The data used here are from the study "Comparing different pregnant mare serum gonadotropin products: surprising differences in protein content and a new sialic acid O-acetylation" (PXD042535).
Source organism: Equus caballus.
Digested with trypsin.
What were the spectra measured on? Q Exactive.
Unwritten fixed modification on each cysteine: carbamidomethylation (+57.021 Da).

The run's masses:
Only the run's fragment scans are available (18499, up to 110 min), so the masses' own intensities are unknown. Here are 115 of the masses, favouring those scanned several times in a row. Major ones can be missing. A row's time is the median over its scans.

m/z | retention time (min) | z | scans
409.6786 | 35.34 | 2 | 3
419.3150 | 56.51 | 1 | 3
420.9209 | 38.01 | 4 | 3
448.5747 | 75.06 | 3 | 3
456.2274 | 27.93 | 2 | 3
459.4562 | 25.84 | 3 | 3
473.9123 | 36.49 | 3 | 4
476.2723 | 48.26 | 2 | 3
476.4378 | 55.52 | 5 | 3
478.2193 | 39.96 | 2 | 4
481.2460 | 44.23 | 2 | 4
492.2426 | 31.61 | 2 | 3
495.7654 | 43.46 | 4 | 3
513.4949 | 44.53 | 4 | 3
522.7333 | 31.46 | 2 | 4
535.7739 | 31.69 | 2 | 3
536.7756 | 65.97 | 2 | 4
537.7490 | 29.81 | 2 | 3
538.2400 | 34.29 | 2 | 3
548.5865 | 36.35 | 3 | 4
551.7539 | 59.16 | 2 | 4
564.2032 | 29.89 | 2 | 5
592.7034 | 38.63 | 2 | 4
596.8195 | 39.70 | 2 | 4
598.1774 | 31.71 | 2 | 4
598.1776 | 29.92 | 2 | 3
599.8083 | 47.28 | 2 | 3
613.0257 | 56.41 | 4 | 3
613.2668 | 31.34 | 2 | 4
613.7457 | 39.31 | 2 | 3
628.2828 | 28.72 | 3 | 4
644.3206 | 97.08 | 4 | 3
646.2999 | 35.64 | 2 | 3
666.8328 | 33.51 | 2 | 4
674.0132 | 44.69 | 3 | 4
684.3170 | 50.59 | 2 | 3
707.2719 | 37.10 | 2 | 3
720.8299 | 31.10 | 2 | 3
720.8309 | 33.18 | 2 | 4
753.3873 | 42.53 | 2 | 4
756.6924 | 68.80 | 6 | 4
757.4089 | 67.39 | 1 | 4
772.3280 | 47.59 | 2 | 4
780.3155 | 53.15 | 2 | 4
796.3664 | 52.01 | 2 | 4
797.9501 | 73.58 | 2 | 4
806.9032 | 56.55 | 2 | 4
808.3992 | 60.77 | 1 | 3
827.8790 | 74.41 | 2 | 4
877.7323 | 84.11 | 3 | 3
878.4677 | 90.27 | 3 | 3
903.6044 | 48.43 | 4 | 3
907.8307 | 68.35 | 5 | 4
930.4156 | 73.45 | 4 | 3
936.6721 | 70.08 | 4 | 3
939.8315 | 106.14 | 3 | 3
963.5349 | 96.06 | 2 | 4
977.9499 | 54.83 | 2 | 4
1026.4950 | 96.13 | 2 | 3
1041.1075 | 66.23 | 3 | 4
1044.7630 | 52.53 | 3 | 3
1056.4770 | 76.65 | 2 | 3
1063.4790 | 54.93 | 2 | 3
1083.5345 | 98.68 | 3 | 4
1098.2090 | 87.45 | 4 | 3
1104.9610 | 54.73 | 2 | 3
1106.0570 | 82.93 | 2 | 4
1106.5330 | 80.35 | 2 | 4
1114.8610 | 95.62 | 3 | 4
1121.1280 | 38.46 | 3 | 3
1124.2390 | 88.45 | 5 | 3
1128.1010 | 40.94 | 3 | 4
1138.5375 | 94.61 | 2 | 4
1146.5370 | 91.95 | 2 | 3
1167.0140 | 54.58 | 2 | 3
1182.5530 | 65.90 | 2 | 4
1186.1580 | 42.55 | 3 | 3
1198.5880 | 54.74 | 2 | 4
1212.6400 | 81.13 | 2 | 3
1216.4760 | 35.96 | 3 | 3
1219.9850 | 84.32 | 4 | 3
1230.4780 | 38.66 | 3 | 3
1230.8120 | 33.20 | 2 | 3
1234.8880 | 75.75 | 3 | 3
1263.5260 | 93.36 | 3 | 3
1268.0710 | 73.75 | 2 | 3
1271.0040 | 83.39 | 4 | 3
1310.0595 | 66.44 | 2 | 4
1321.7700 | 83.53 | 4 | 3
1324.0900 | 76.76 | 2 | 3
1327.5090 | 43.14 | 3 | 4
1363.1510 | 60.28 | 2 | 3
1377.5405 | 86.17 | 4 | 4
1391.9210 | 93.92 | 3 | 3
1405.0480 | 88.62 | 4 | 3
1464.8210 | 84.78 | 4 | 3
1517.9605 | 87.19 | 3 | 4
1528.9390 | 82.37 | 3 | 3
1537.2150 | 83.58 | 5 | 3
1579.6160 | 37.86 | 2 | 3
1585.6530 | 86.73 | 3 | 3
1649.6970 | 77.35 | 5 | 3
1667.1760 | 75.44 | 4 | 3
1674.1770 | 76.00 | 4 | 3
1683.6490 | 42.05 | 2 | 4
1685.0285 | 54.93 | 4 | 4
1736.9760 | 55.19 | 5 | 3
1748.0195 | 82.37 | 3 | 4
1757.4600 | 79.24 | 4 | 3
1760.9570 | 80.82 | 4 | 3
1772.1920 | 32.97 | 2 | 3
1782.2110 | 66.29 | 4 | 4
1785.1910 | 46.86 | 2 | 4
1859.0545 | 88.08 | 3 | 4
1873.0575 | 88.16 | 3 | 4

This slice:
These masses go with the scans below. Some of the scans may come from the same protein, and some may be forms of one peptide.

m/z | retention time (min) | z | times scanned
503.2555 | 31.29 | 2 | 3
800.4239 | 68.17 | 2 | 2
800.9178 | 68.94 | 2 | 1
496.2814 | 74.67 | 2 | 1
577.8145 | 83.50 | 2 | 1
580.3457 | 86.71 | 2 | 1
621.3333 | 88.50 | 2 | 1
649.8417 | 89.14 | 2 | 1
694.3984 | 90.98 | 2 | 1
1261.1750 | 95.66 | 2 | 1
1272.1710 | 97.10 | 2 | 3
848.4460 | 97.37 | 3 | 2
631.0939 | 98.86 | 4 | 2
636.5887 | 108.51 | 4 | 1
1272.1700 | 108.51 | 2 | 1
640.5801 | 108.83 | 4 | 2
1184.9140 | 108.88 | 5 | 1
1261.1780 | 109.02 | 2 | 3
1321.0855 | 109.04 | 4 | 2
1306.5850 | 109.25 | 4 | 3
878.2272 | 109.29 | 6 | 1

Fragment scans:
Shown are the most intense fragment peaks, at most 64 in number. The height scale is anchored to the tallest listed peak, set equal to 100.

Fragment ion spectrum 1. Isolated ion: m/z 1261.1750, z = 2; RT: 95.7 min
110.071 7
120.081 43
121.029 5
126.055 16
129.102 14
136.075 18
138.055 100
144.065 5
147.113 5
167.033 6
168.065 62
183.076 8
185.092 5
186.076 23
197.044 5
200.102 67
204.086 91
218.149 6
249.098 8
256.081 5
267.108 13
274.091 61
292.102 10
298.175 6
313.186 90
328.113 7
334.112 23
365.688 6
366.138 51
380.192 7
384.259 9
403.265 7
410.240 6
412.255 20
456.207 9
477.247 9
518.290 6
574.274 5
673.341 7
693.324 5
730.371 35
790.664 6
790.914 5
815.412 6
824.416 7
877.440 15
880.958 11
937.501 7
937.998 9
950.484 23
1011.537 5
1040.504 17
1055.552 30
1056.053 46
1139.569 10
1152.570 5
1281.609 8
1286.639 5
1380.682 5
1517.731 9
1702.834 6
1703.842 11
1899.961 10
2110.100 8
Peak assignments: 110.071 imm(H), 120.081 imm(F), 129.102 y1-H2O, 147.113 y1, 183.076 b2-NH3, 200.102 b2, 218.149 y2, 313.186 b3, 384.259 a4, 412.255 b4, 477.247 y4, 693.324 y6, 950.484 y18 2+, 1055.552 y20 2+, 1056.053 y20 2+ iso1, 1152.570 y11, 1281.609 y12, 1380.682 y13, 1517.731 y14, 1703.842 y16, 1899.961 y18, 2110.100 y20
Possible sequences: {"AQLVPLPVSVHVEFAVAATDCVAK": "very strong"}

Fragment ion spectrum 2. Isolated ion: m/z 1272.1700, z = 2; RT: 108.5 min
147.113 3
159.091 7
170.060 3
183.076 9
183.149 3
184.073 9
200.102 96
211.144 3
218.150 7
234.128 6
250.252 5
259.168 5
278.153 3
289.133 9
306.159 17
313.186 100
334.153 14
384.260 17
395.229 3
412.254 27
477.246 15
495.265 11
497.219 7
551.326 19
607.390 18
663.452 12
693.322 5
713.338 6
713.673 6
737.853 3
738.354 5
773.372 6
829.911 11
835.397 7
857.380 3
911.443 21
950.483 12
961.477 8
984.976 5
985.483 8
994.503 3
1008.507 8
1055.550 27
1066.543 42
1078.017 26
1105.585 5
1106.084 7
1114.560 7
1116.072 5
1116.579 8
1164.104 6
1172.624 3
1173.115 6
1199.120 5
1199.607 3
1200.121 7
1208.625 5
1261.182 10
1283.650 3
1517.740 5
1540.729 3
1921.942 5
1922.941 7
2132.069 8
Peak assignments: 147.113 y1, 183.076 b2-NH3, 183.149 int(PL-CO), 200.102 b2, 211.144 int(PL), 218.150 y2, 313.186 b3, 384.260 a4, 395.229 b4-NH3, 412.254 b4, 477.246 y4, 693.322 y6, 835.397 y8, 961.477 y18 2+, 1066.543 y20 2+, 1116.072 y21 2+, 1116.579 y21 2+ iso1, 1164.104 y22-NH3 2+, 1172.624 y22 2+, 1199.120 b23 2+, 1921.942 y18, 1922.941 y18 iso1, 2132.069 y20
Possible sequences: {"AQLVPLPVSVHVEFAVAATDCVAK, carrying a sodium ion in place of a proton (+21.982 Da) at an undetermined site": "weak"}

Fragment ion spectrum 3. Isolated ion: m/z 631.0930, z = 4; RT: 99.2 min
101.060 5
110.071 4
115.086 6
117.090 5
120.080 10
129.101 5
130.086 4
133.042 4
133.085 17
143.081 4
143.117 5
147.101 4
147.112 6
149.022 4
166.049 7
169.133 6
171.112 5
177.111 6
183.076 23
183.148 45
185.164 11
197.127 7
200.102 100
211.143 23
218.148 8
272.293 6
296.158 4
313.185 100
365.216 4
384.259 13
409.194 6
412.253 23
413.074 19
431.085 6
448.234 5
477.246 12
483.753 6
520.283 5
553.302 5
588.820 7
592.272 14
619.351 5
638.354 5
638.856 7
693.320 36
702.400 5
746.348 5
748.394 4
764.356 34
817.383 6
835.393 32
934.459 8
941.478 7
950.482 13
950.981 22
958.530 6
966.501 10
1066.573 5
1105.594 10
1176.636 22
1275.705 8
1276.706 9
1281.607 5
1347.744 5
Same neutral mass as scan 1, at another charge, but 4 min later. Recurring here: that scan's b3, b4, y1, y2, y4, y6, y12 and y18 2+.
Peak assignments: 110.071 imm(H), 115.086 int(AA-CO), 120.080 imm(F), 129.101 y1-H2O, 130.086 y1-NH3, 133.042 imm(C(cam)), 143.081 int(AA), 143.117 int(AV-CO), 147.112 y1, 169.133 int(VP-CO), 171.112 int(AV), 183.076 b2-NH3, 183.148 int(PL-CO), 197.127 int(VP), 200.102 b2, 211.143 int(PL), 218.148 y2, 296.158 b3-NH3, 313.185 b3, 384.259 a4, 409.194 y8-H2O 2+, 412.253 b4, 477.246 y4, 520.283 int(PVSVH), 592.272 y5, 619.351 int(PVSVHV), 693.320 y6, 746.348 y7-H2O, 764.356 y7, 817.383 y8-H2O, 835.393 y8, 934.459 y9, 941.478 y18-H2O 2+, 950.482 y18 2+, 950.981 y18 2+ iso1, 1281.607 y12
Possible sequences: {"AQLVPLPVSVHVEFAVAATDCVAK": "very strong"}

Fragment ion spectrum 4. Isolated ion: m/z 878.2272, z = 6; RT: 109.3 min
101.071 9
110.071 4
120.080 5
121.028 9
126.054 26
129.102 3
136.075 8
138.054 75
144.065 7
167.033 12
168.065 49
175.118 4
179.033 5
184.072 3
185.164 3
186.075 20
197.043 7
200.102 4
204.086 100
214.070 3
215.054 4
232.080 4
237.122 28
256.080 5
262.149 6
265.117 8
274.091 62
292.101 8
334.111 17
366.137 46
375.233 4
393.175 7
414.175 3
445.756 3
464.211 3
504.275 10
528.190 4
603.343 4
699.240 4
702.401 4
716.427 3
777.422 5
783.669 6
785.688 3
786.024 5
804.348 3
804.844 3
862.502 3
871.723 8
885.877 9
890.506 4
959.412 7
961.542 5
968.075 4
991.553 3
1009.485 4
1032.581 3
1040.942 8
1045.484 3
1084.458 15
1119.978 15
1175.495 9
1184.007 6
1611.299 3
Peak assignments: none
Possible sequences: not identified

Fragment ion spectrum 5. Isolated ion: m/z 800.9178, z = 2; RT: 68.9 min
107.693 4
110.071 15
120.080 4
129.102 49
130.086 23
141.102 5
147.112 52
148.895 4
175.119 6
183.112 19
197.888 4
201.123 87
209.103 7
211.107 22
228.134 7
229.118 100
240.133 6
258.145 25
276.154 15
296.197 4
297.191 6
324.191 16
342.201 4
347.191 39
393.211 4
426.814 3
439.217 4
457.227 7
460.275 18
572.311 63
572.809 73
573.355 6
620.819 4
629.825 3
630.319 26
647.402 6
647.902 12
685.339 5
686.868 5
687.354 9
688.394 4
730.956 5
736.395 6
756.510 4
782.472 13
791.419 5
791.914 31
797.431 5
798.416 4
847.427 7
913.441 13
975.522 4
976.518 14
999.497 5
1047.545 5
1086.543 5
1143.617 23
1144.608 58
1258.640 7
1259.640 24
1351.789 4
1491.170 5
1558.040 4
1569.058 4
Peak assignments: 129.102 y1-H2O, 130.086 y1-NH3, 147.112 y1, 201.123 a2, 211.107 b2-H2O, 229.118 b2, 258.145 y2-H2O, 276.154 y2, 297.191 int(PAK), 324.191 b3-H2O, 342.201 b3, 347.191 y3, 439.217 b4-H2O, 457.227 b4, 460.275 y4, 572.809 y10 2+, 573.355 y5, 630.319 y11 2+, 686.868 y12 2+, 688.394 y6, 736.395 y13 2+, 791.914 precursor-H2O 2+, 913.441 b8, 976.518 y8, 1047.545 y9, 1144.608 y10, 1259.640 y11
Possible sequences: {"EVIDPAKCN(deam)LLAEK": "very strong"}

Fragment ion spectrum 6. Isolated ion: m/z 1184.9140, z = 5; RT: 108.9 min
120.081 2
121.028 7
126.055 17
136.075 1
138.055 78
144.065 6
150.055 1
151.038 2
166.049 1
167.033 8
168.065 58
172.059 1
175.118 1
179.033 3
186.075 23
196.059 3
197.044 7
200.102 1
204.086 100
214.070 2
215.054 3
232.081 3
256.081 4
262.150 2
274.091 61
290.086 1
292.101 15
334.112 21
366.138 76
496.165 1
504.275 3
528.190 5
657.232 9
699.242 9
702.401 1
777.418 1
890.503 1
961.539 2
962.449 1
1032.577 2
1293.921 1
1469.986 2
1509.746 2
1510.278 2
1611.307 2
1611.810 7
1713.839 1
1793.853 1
Peak assignments: 120.081 imm(F), 136.075 imm(Y), 138.055 HexNAc fragment, 144.065 HexNAc fragment, 168.065 HexNAc-2H2O, 175.118 y1, 186.075 HexNAc-H2O, 200.102 int(AQ), 204.086 HexNAc, 262.150 y2, 274.091 NeuAc-H2O, 292.101 NeuAc, 366.138 HexHexNAc, 504.275 y4, 528.190 Hex2HexNAc, 657.232 HexHexNAcNeuAc, 777.418 b8, 890.503 b9, 961.539 b10, 1032.577 b11, 1611.307 Y1 2+, 1611.810 Y1 2+ iso1, 1793.853 Y3 2+
Possible sequences: {"VVHAVEAALAAFNAQNN(HexNAc6Hex5NeuAc3)GSYFQLVEISR": "strong"}

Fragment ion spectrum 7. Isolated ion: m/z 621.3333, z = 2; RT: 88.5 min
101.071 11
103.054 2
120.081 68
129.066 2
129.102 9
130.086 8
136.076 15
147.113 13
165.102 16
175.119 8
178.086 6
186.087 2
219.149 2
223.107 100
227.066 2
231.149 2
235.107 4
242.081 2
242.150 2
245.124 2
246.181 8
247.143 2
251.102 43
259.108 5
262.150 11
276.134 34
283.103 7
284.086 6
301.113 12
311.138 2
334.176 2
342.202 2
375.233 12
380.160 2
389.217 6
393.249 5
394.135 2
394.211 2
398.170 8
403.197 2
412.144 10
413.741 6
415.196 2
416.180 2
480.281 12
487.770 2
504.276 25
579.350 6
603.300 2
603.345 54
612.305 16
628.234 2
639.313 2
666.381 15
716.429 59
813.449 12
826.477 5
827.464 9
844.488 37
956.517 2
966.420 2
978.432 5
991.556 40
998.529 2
Peak assignments: 101.071 imm(Q), 120.081 imm(F), 136.076 imm(Y), 175.119 y1, 223.107 a2, 242.150 int(QL), 245.124 y2-NH3, 251.102 b2, 262.150 y2, 276.134 int(FQ), 311.138 int(YF), 342.202 int(LVE), 375.233 y3, 380.160 b3-H2O, 389.217 int(FQL), 398.170 b3, 413.741 y7-H2O 2+, 487.770 y8-NH3 2+, 504.276 y4, 603.345 y5, 639.313 b5, 716.429 y6, 826.477 y7-H2O, 827.464 y7-NH3, 844.488 y7, 991.556 y8
Possible sequences: {"SYFQLVEISR": "very strong"}

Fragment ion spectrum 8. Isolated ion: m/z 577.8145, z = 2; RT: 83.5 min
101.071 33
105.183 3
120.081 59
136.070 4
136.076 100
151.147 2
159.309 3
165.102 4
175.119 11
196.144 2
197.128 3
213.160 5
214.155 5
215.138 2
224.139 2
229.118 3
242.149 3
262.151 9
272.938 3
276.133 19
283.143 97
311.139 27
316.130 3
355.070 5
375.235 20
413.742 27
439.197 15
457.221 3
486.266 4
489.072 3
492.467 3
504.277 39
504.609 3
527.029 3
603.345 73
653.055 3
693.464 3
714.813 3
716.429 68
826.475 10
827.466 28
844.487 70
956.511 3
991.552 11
Against scan 7, the neutral mass is about 87.04 Da lighter. The peaks in common include that scan's y1, y2, y3, y4, y5, y6, y7 and y8. Shifted by that mass: scan 7's b3 to 311.139 (b2 here).
Peak assignments: 101.071 imm(Q), 120.081 imm(F), 136.076 imm(Y), 175.119 y1, 213.160 int(LV), 214.155 int(QL-CO), 229.118 int(VE), 242.149 int(QL), 262.151 y2, 276.133 int(FQ), 283.143 a2, 311.139 b2, 375.235 y3, 413.742 y7-H2O 2+, 439.197 b3, 486.266 y4-H2O, 504.277 y4, 603.345 y5, 716.429 y6, 826.475 y7-H2O, 827.466 y7-NH3, 844.487 y7, 991.552 y8
Possible sequences: {"YFQLVEISR": "very strong"}

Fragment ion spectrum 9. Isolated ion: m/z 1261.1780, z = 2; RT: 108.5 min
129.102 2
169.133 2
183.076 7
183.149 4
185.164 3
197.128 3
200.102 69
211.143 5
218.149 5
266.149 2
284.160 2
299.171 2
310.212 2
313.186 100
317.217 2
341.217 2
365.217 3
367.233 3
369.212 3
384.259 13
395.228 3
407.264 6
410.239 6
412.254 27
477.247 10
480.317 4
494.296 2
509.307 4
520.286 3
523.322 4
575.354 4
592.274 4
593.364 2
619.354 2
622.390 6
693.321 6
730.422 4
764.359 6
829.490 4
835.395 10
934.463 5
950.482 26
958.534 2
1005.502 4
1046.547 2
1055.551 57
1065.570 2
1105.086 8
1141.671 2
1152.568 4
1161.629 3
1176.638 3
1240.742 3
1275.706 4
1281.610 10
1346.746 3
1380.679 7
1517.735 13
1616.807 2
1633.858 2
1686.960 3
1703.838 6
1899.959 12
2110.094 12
Same neutral mass as scan 3, at another charge, but 9 min later. Shared peaks include scan 3's y4, y5, y6, y7, y8, y9, y12 and y18 2+.
Peak assignments: 129.102 y1-H2O, 169.133 int(VP-CO), 183.076 b2-NH3, 183.149 int(PL-CO), 197.128 int(VP), 200.102 b2, 211.143 int(PL), 218.149 y2, 266.149 int(PVS-H2O), 284.160 int(PVS), 310.212 int(LVP), 313.186 b3, 317.217 y3, 341.217 int(QLV), 384.259 a4, 395.228 b4-NH3, 407.264 int(VPLP), 412.254 b4, 477.247 y4, 494.296 int(PLPVS), 509.307 b5, 520.286 int(PVSVH), 592.274 y5, 593.364 int(PLPVSV), 619.354 int(PVSVHV), 622.390 b6, 693.321 y6, 764.359 y7, 835.395 y8, 934.463 y9, 950.482 y18 2+, 1005.502 y10, 1046.547 y20-H2O 2+, 1055.551 y20 2+, 1105.086 y21 2+, 1141.671 b11, 1152.568 y11, 1161.629 y22 2+, 1240.742 b12, 1281.610 y12, 1380.679 y13, 1517.735 y14, 1616.807 y15, 1686.960 b16, 1703.838 y16, 1899.959 y18, 2110.094 y20
Possible sequences: {"AQLVPLPVSVHVEFAVAATDCVAK": "very strong"}

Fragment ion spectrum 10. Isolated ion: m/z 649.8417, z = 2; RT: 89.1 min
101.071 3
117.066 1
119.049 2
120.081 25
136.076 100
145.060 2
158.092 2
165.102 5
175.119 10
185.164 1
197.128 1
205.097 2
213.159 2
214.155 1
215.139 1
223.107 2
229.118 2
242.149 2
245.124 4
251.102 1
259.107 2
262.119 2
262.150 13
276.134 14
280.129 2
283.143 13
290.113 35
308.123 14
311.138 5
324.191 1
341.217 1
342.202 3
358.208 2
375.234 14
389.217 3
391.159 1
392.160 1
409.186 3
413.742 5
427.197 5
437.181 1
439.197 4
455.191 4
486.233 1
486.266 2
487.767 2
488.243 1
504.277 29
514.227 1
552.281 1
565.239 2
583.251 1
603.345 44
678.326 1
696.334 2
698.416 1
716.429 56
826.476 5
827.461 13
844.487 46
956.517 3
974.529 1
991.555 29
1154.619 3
Relative to scan 7, the neutral mass is about 57.02 Da heavier. Recurring here: that scan's y1, y2, y3, y4, y5, y6, y7 and y8. Shifted by that mass: that scan's b2 to 308.123 (b3 here), b3 to 455.191 (b4 here), b5 to 696.334 (b6 here).
Peak assignments: 101.071 imm(Q), 117.066 a2, 120.081 imm(F), 136.076 imm(Y), 145.060 b2, 158.092 y1-NH3, 175.119 y1, 185.164 int(LV-CO), 213.159 int(LV), 214.155 int(QL-CO), 223.107 int(SY-CO), 229.118 int(VE), 242.149 int(QL), 245.124 y2-NH3, 251.102 int(SY), 262.150 y2, 276.134 int(FQ), 280.129 a3, 283.143 int(YF-CO), 290.113 b3-H2O, 308.123 b3, 311.138 int(YF), 324.191 int(LVE-H2O), 341.217 int(QLV), 342.202 int(LVE), 358.208 y3-NH3, 375.234 y3, 389.217 int(FQL), 413.742 y7-H2O 2+, 427.197 a4, 437.181 b4-H2O, 439.197 int(YFQ), 455.191 b4, 486.266 y4-H2O, 487.767 y8-NH3 2+, 504.277 y4, 552.281 int(YFQL), 565.239 b5-H2O, 583.251 b5, 603.345 y5, 678.326 b6-H2O, 696.334 b6, 698.416 y6-H2O, 716.429 y6, 826.476 y7-H2O, 827.461 y7-NH3, 844.487 y7, 974.529 y8-NH3, 991.555 y8, 1154.619 y9
Possible sequences: {"GSYFQLVEISR": "very strong"}

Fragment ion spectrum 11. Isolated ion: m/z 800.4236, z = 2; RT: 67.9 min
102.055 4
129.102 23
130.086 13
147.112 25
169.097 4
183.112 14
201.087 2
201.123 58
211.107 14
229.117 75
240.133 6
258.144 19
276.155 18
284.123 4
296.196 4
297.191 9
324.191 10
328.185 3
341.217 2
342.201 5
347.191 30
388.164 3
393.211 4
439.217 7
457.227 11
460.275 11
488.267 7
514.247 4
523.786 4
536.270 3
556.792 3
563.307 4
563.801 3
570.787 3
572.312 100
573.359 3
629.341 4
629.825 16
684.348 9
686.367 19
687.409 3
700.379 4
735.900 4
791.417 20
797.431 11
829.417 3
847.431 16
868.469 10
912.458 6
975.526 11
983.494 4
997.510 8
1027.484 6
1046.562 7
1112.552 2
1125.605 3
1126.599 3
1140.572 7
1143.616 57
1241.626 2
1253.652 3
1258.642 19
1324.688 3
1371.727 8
Relative to scan 5, the neutral mass is about 0.99 Da lighter. Recurring here: that scan's b2, b3, b4, y1, y2, y3, y4 and y5. Shifted by that mass, divided by the ion's charge: scan 5's y8 to 975.526, y9 to 1046.562, y10 to 1143.616, y10 2+ to 572.312, y11 to 1258.642.
Peak assignments: 102.055 a1, 129.102 y1-H2O, 130.086 y1-NH3, 147.112 y1, 169.097 int(PA), 201.087 int(AE), 201.123 a2, 211.107 b2-H2O, 229.117 b2, 258.144 y2-H2O, 276.155 y2, 284.123 int(DPA), 297.191 int(PAK), 324.191 b3-H2O, 328.185 int(VID), 341.217 int(NLL), 342.201 b3, 347.191 y3, 388.164 int(CNL), 439.217 b4-H2O, 457.227 b4, 460.275 y4, 488.267 y8 2+, 514.247 b9 2+, 523.786 y9 2+, 536.270 b5-H2O, 563.307 y10-H2O 2+, 563.801 y10-NH3 2+, 570.787 b10 2+, 572.312 y10 2+, 573.359 y5, 629.825 y11 2+, 684.348 int(PAKCNL), 686.367 y12 2+, 735.900 y13 2+, 791.417 precursor-H2O 2+, 829.417 y7-H2O, 847.431 y7, 975.526 y8, 1027.484 b9, 1046.562 y9, 1125.605 y10-H2O, 1126.599 y10-NH3, 1140.572 b10, 1143.616 y10, 1241.626 y11-NH3, 1253.652 b11, 1258.642 y11, 1324.688 b12, 1371.727 y12
Possible sequences: {"EVIDPAKCNLLAEK": "very strong"}

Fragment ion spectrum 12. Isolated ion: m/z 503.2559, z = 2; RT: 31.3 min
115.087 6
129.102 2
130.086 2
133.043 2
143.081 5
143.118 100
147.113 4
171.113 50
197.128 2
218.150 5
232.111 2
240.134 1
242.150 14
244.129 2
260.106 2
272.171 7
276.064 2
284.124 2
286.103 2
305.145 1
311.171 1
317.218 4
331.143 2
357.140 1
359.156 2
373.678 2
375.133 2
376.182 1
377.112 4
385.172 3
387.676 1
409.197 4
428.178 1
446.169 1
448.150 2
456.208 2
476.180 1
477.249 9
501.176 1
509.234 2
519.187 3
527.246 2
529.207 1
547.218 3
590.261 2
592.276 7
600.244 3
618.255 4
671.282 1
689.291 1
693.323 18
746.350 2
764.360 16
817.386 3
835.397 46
Against scan 1, this peptide measures about 1515.84 Da lighter. Recurring here: scan 1's y1, y2, y4 and y6.
Peak assignments: 115.087 int(AA-CO), 129.102 y1-H2O, 130.086 y1-NH3, 133.043 imm(C(cam)), 143.081 int(AA), 143.118 a2, 147.113 y1, 171.113 b2, 218.150 y2, 232.111 int(CV-CO), 242.150 b3, 244.129 int(AAT), 260.106 int(CV), 276.064 int(DC), 317.218 y3, 331.143 int(CVA), 359.156 int(AATD), 373.678 y7-H2O 2+, 375.133 int(DCV), 377.112 int(TDC), 409.197 y8-H2O 2+, 446.169 int(DCVA), 448.150 int(ATDC), 476.180 int(TDCV), 477.249 y4, 592.276 y5, 671.282 b7-H2O, 689.291 b7, 693.323 y6, 746.350 y7-H2O, 764.360 y7, 817.386 y8-H2O, 835.397 y8
Possible sequences: {"AVAATDCVAK": "very strong"}

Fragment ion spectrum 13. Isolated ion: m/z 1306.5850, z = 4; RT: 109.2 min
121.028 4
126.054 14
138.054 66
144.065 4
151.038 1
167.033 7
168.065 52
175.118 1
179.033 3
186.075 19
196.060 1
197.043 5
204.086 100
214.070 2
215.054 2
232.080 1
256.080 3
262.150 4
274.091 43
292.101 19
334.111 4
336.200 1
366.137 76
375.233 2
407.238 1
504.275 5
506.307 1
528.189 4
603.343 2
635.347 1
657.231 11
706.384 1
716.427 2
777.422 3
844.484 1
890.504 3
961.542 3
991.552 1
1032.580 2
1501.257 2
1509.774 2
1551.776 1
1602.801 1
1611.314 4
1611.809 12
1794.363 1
Peak assignments: 138.054 HexNAc fragment, 144.065 HexNAc fragment, 168.065 HexNAc-2H2O, 175.118 y1, 186.075 HexNAc-H2O, 204.086 HexNAc, 262.150 y2, 274.091 NeuAc-H2O, 292.101 NeuAc, 336.200 b3, 366.137 HexHexNAc, 375.233 y3, 407.238 b4, 504.275 y4, 506.307 b5, 528.189 Hex2HexNAc, 603.343 y5, 635.347 b6, 657.231 HexHexNAcNeuAc, 706.384 b7, 716.427 y6, 777.422 b8, 844.484 y7, 890.504 b9, 961.542 b10, 991.552 y8, 1032.580 b11, 1509.774 Y0 2+, 1611.314 Y1 2+, 1611.809 Y1 2+ iso1
Possible sequences: {"VVHAVEAALAAFNAQNN(HexNAc4Hex5NeuAc2)GSYFQLVEISR": "strong"}

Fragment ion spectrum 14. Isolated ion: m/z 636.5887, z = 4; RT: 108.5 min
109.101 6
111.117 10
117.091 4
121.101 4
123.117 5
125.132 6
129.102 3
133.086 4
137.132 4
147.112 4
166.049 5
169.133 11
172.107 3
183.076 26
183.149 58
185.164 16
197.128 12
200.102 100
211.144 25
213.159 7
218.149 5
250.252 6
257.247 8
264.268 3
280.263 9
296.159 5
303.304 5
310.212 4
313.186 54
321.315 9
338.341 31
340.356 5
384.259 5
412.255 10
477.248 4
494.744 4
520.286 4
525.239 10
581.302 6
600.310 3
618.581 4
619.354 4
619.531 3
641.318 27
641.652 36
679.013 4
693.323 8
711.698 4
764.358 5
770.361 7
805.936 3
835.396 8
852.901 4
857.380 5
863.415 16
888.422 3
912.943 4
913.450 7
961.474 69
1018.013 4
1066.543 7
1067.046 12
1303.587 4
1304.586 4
Compared with scan 3, the neutral mass is about 21.98 Da heavier. The peaks in common include that scan's b2, b3, b4, y1, y2 and y4. Shifted by that mass, divided by the ion's charge: scan 3's y8 to 857.380, y12 to 1303.587, y18 2+ to 961.474.
Peak assignments: 129.102 y1-H2O, 147.112 y1, 169.133 int(VP-CO), 172.107 a2, 183.076 b2-NH3, 183.149 int(PL-CO), 185.164 int(LV-CO), 197.128 int(VP), 200.102 b2, 211.144 int(PL), 213.159 int(LV), 218.149 y2, 296.159 b3-NH3, 310.212 int(LVP), 313.186 b3, 384.259 a4, 412.255 b4, 477.248 y4, 520.286 int(PVSVH), 619.354 int(PVSVHV), 641.318 y18 3+, 641.652 y18 3+ iso1, 679.013 y19 3+, 693.323 y13-NH3 2+, 770.361 y14 2+, 857.380 y8, 863.415 y16 2+, 912.943 y17 2+, 913.450 y17 2+ iso1, 961.474 y18 2+, 1018.013 y19 2+, 1066.543 y20 2+, 1067.046 y20 2+ iso1, 1303.587 y12, 1304.586 y12 iso1
Possible sequences: {"AQLVPLPVSVHVEFAVAATDCVAK with a sodium ion in place of a proton (+21.982 Da) (unlocalised)": "strong"}

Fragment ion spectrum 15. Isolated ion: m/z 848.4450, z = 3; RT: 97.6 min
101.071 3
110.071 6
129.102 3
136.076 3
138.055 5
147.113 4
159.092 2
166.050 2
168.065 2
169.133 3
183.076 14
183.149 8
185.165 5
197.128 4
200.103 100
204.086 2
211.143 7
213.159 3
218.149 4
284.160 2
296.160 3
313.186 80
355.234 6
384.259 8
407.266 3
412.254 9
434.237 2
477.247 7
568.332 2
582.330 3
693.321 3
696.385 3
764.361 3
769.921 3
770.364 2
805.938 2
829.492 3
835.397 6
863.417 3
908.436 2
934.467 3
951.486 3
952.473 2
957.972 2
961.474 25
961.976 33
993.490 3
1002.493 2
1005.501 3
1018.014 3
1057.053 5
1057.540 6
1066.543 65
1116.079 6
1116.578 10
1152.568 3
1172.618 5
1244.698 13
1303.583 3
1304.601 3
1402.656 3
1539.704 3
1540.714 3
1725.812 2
The same neutral mass as scan 14, in a different charge state, but 11 min earlier. A modification may sit on another residue here, which would move the fragments between the two sites. Recurring here: that scan's y2, y4, y12, y14 2+, y16 2+, y18 2+, y19 2+ and y20 2+.
Peak assignments: 101.071 imm(Q), 110.071 imm(H), 129.102 y1-H2O, 147.113 y1, 169.133 int(VP-CO), 183.076 b2-NH3, 183.149 int(PL-CO), 185.165 int(LV-CO), 197.128 int(VP), 200.103 b2, 211.143 int(PL), 213.159 int(LV), 218.149 y2, 284.160 int(PVS), 296.160 b3-NH3, 313.186 b3, 384.259 a4, 407.266 int(VPLP), 412.254 b4, 477.247 y4, 693.321 y6, 696.385 b13 2+, 764.361 y7, 769.921 b14 2+, 770.364 y14 2+, 835.397 y8, 863.417 y16 2+, 934.467 y9, 952.473 y18-H2O 2+, 961.474 y18 2+, 961.976 y18 2+ iso1, 1005.501 y10, 1018.014 y19 2+, 1057.540 y20-H2O 2+, 1066.543 y20 2+, 1116.079 y21 2+, 1116.578 y21 2+ iso1, 1152.568 y11, 1172.618 y22 2+, 1303.583 y12, 1402.656 y13, 1725.812 y16
Possible sequences: {"AQLVPLPVSVHVEFAVAATDCVAK + a sodium ion in place of a proton (+21.982 Da) (site open)": "strong"}

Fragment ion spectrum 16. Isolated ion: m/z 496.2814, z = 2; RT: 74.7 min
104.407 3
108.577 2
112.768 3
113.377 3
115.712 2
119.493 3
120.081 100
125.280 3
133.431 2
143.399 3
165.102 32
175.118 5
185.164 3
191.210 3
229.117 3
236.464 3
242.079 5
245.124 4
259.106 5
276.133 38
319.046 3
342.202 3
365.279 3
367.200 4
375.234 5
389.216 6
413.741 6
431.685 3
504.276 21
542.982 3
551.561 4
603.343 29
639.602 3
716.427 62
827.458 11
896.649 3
Against scan 8, the neutral mass is about 163.07 Da lighter. Recurring here: that scan's y1, y3, y4, y5 and y6. Shifted by that mass: scan 8's b3 to 276.133 (b2 here).
Peak assignments: 120.081 imm(F), 175.118 y1, 229.117 int(VE), 245.124 y2-NH3, 259.106 b2-NH3, 276.133 b2, 342.202 int(LVE), 375.234 y3, 389.216 b3, 413.741 y7-H2O 2+, 504.276 y4, 603.343 y5, 716.427 y6, 827.458 y7-NH3
Possible sequences: {"FQLVEISR": "very strong"}

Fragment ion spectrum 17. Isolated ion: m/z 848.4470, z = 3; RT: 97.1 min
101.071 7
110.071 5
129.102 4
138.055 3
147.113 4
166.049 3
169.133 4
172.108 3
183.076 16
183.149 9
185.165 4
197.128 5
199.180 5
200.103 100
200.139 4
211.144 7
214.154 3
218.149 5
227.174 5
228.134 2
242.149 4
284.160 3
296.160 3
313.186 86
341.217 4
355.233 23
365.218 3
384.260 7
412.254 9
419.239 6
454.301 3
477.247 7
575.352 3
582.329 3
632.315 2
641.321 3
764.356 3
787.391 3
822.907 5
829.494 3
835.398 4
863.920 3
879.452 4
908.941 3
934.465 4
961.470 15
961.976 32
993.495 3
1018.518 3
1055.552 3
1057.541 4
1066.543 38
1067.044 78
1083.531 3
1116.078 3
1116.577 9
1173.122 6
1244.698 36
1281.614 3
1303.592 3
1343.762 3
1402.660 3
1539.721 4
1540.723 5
Same precursor as scan 15. Shared peaks include that scan's y7, y8, y9, y12, y13, y18 2+, y20 2+ and y21 2+.
Peak assignments: 101.071 imm(Q), 110.071 imm(H), 129.102 y1-H2O, 147.113 y1, 169.133 int(VP-CO), 172.108 a2, 183.076 b2-NH3, 183.149 int(PL-CO), 197.128 int(VP), 200.103 b2, 200.139 y2-H2O, 211.144 int(PL), 214.154 int(QL-CO), 218.149 y2, 242.149 int(QL), 284.160 int(PVS), 296.160 b3-NH3, 313.186 b3, 341.217 int(QLV), 384.260 a4, 412.254 b4, 477.247 y4, 764.356 y7, 835.398 y8, 934.465 y9, 961.470 y18 2+, 961.976 y18 2+ iso1, 1057.541 y20-H2O 2+, 1066.543 y20 2+, 1067.044 y20 2+ iso1, 1116.078 y21 2+, 1303.592 y12, 1402.660 y13, 1539.721 y14, 1540.723 y14 iso1
Possible sequences: {"AQLVPLPVSVHVEFAVAATDCVAK + a sodium ion in place of a proton (+21.982 Da) (site open)": "strong"}

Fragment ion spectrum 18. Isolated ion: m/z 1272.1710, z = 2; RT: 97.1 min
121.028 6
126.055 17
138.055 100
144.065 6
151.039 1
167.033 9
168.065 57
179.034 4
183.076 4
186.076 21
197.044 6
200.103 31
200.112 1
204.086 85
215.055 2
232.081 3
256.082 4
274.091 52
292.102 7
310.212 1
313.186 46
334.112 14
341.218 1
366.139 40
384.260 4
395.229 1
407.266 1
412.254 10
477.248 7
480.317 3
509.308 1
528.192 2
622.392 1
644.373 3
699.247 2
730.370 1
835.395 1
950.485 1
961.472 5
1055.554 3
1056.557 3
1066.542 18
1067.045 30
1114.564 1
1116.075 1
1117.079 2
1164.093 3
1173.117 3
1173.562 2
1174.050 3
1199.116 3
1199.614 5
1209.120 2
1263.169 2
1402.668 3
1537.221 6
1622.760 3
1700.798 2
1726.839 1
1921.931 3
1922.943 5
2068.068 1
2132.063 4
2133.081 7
Peak assignments: 183.076 b2-NH3, 200.103 b2, 310.212 int(LVP), 313.186 b3, 341.218 int(QLV), 384.260 a4, 395.229 b4-NH3, 407.266 int(VPLP), 412.254 b4, 477.248 y4, 509.308 b5, 622.392 b6, 835.395 y8, 961.472 y18 2+, 1066.542 y20 2+, 1067.045 y20 2+ iso1, 1116.075 y21 2+, 1164.093 y22-NH3 2+, 1199.116 b23 2+, 1199.614 b23 2+ iso1, 1263.169 precursor-H2O 2+, 1402.668 y13, 1921.931 y18, 1922.943 y18 iso1, 2132.063 y20, 2133.081 y20 iso1
Possible sequences: {"AQLVPLPVSVHVEFAVAATDCVAK, carrying a sodium ion in place of a proton (+21.982 Da) at an undetermined site": "weak"}

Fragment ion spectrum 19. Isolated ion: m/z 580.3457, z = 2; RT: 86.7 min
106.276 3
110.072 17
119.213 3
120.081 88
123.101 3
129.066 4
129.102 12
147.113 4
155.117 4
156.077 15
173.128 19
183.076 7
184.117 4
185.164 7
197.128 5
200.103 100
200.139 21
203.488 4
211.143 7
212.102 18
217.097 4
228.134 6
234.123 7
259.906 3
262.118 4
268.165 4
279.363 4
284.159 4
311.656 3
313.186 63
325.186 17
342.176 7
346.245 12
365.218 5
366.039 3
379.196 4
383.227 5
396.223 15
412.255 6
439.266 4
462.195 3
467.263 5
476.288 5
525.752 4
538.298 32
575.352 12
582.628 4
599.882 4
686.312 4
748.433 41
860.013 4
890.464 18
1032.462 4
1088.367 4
Against scan 1, the neutral mass is about 1361.66 Da lighter. Shared peaks include that scan's b2, b3 and b4. Shifted by that mass: scan 1's y14 to 156.077 (y1 here), y16 to 342.176 (y3 here), y18 to 538.298 (y5 here), y20 to 748.433 (y7 here).
Peak assignments: 110.072 imm(H), 156.077 y1, 183.076 b2-NH3, 197.128 int(VP), 200.103 b2, 211.143 int(PL), 284.159 int(PVS), 313.186 b3, 342.176 y3, 383.227 int(PVSV), 412.255 b4, 538.298 y5, 748.433 y7
Possible sequences: {"AQLVPLPVSVH": "very strong"}

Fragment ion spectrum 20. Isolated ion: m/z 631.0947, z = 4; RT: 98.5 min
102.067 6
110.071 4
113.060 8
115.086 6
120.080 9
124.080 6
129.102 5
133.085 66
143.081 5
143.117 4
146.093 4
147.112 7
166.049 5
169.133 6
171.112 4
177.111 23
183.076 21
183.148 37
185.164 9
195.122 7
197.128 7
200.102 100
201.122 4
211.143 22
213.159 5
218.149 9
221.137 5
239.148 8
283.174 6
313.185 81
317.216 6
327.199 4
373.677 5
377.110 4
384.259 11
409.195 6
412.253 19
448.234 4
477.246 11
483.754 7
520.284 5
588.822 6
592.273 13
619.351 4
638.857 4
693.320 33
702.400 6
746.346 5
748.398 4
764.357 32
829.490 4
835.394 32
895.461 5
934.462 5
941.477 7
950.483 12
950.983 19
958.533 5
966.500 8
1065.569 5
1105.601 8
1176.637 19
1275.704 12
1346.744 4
Same precursor as scan 3. The peaks in common include that scan's y2, y4, y5, y6, y7, y8, y9 and y18 2+.
Peak assignments: 110.071 imm(H), 115.086 int(AA-CO), 120.080 imm(F), 129.102 y1-H2O, 143.081 int(AA), 143.117 int(AV-CO), 147.112 y1, 169.133 int(VP-CO), 171.112 int(AV), 183.076 b2-NH3, 183.148 int(PL-CO), 185.164 int(LV-CO), 197.128 int(VP), 200.102 b2, 201.122 y2-NH3, 211.143 int(PL), 213.159 int(LV), 218.149 y2, 313.185 b3, 317.216 y3, 373.677 y7-H2O 2+, 377.110 int(TDC), 384.259 a4, 409.195 y8-H2O 2+, 412.253 b4, 477.246 y4, 520.284 int(PVSVH), 592.273 y5, 619.351 int(PVSVHV), 693.320 y6, 746.346 y7-H2O, 764.357 y7, 835.394 y8, 934.462 y9, 941.477 y18-H2O 2+, 950.483 y18 2+, 950.983 y18 2+ iso1
Possible sequences: {"AQLVPLPVSVHVEFAVAATDCVAK": "very strong"}

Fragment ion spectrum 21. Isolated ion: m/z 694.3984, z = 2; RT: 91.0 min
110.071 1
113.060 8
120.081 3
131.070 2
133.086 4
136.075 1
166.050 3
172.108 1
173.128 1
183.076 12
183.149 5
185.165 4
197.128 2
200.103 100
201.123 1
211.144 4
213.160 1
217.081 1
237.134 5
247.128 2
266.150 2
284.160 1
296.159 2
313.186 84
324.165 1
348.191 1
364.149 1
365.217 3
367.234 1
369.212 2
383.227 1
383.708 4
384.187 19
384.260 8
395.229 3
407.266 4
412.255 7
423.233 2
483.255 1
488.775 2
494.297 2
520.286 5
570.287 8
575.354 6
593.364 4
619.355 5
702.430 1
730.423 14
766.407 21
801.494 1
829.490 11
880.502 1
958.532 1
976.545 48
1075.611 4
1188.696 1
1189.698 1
Compared with scan 19, the neutral mass is about 228.11 Da heavier. Shared peaks include scan 19's b2, b3 and b4. Shifted by that mass: scan 19's y1 to 384.187 (y3 here), y3 to 570.287 (y5 here), y5 to 766.407 (y7 here), y7 to 976.545 (y9 here).
Peak assignments: 110.071 imm(H), 172.108 a2, 183.076 b2-NH3, 183.149 int(PL-CO), 185.165 int(LV-CO), 197.128 int(VP), 200.103 b2, 211.144 int(PL), 213.160 int(LV), 237.134 int(VH), 247.128 y2, 266.150 int(PVS-H2O), 284.160 int(PVS), 296.159 b3-NH3, 313.186 b3, 324.165 int(SVH), 383.227 int(PVSV), 383.708 y7 2+, 384.187 y3, 384.260 a4, 395.229 b4-NH3, 407.266 int(VPLP), 412.255 b4, 423.233 int(VSVH), 483.255 y4, 488.775 y9 2+, 494.297 int(PLPVS), 520.286 int(PVSVH), 570.287 y5, 593.364 int(PLPVSV), 619.355 int(PVSVHV), 766.407 y7, 958.532 y9-H2O, 976.545 y9, 1075.611 y10, 1188.696 y11, 1189.698 y11 iso1
Possible sequences: {"AQLVPLPVSVHVE": "very strong"}

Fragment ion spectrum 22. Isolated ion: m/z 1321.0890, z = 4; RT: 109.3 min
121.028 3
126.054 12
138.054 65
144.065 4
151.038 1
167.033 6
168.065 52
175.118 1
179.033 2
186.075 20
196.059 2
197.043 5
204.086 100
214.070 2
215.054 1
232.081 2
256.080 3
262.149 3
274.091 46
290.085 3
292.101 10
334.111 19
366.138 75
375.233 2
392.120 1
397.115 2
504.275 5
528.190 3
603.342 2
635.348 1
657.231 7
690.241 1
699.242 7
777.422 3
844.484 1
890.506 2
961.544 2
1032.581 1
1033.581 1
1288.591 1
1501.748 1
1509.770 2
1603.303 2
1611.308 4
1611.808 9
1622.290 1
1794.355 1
Peak assignments: 138.054 HexNAc fragment, 144.065 HexNAc fragment, 168.065 HexNAc-2H2O, 175.118 y1, 186.075 HexNAc-H2O, 204.086 HexNAc, 262.149 y2, 274.091 NeuAc-H2O, 292.101 NeuAc, 366.138 HexHexNAc, 375.233 y3, 504.275 y4, 528.190 Hex2HexNAc, 603.342 y5, 635.348 b6, 657.231 HexHexNAcNeuAc, 777.422 b8, 844.484 y7, 890.506 b9, 961.544 b10, 1032.581 b11, 1033.581 b11 iso1, 1509.770 Y0 2+, 1611.308 Y1 2+, 1611.808 Y1 2+ iso1
Possible sequences: {"VVHAVEAALAAFNAQNNGSYFQLVEISR, glycosylated (about 2263 Da of glycan, composition uncertain)": "strong"}

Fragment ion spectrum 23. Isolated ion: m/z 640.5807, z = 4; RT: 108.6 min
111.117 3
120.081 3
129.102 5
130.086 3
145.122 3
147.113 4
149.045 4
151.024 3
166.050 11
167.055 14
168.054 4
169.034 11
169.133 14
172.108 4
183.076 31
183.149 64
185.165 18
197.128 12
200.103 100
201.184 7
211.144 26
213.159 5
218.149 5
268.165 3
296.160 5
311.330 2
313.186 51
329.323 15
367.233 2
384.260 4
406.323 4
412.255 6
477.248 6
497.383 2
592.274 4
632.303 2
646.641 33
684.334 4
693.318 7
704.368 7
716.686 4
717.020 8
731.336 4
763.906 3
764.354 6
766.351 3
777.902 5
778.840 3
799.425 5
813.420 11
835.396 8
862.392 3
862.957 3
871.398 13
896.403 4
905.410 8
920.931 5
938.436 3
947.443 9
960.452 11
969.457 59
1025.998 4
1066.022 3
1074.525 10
Compared with scan 20, the neutral mass is about 37.94 Da heavier. Shared peaks include scan 20's b4, y1, y2, y4, y5, y6, y7 and y8. Shifted by that mass, divided by the ion's charge: that scan's y18 2+ to 969.457.
Peak assignments: 120.081 imm(F), 129.102 y1-H2O, 130.086 y1-NH3, 147.113 y1, 169.133 int(VP-CO), 172.108 a2, 183.076 b2-NH3, 183.149 int(PL-CO), 185.165 int(LV-CO), 197.128 int(VP), 200.103 b2, 211.144 int(PL), 213.159 int(LV), 218.149 y2, 296.160 b3-NH3, 313.186 b3, 384.260 a4, 412.255 b4, 477.248 y4, 592.274 y5, 646.641 y18 3+, 684.334 y19 3+, 693.318 y6, 704.368 b13 2+, 716.686 y20 3+, 717.020 y20 3+ iso1, 764.354 y7, 777.902 b14 2+, 813.420 b15 2+, 835.396 y8, 862.392 y16-H2O 2+, 862.957 b16 2+, 871.398 y16 2+, 920.931 y17 2+, 960.452 y18-H2O 2+, 969.457 y18 2+, 1025.998 y19 2+, 1074.525 y20 2+
Possible sequences: {"AQLVPLPVSVHVEFAVAATDCVAK, carrying a calcium ion in place of two protons (+37.947 Da) at an undetermined site": "strong"}

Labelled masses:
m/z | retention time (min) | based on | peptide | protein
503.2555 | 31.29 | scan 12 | AVAATDCVAK | AHSG
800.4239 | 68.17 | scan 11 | EVIDPAKCNLLAEK | AHSG
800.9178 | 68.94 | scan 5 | EVIDPAKCN(deam)LLAEK | AHSG
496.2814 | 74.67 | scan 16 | FQLVEISR | AHSG
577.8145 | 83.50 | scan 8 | YFQLVEISR | AHSG
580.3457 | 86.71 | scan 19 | AQLVPLPVSVH | AHSG
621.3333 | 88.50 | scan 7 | SYFQLVEISR | AHSG
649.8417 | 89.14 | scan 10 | GSYFQLVEISR | AHSG
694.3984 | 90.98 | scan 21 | AQLVPLPVSVHVE | AHSG
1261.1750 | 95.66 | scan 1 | AQLVPLPVSVHVEFAVAATDCVAK | AHSG
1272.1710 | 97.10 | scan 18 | AQLVPLPVSVHVEFAVAATDCVAK + a sodium ion in place of a proton (+21.982 Da) (site open) (only a guess) | AHSG, if the peptide is right
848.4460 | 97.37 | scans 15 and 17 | AQLVPLPVSVHVEFAVAATDCVAK + a sodium ion in place of a proton (+21.982 Da) (site open) | AHSG
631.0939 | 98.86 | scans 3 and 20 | AQLVPLPVSVHVEFAVAATDCVAK | AHSG
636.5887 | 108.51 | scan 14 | AQLVPLPVSVHVEFAVAATDCVAK + a sodium ion in place of a proton (+21.982 Da) (site open) | AHSG
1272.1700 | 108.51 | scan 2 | AQLVPLPVSVHVEFAVAATDCVAK with a sodium ion in place of a proton (+21.982 Da) (unlocalised) (only a guess) | AHSG, if the peptide is right
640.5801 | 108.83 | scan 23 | AQLVPLPVSVHVEFAVAATDCVAK and a calcium ion in place of two protons (+37.947 Da), position not fixed by the fragments | AHSG
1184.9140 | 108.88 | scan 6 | VVHAVEAALAAFNAQNN(HexNAc6Hex5NeuAc3)GSYFQLVEISR | AHSG
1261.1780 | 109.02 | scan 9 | AQLVPLPVSVHVEFAVAATDCVAK | AHSG
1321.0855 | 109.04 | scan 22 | VVHAVEAALAAFNAQNNGSYFQLVEISR carrying about 2263 Da of N-glycan of unsettled composition | AHSG
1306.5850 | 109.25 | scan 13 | VVHAVEAALAAFNAQNN(HexNAc4Hex5NeuAc2)GSYFQLVEISR | AHSG
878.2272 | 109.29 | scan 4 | unknown | -

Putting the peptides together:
- Scans 1, 3, 5, 6, 7, 8, 9, 10, 11, 12, 13, 14, 15, 16, 17, 19, 20, 21, 22 and 23: 10 peptides of Alpha-2-HS-glycoprotein (AHSG, A0A5F5Q0V8). These scans cover residues 159-224 of its 363 residues. Scans 2 and 18 may belong here too.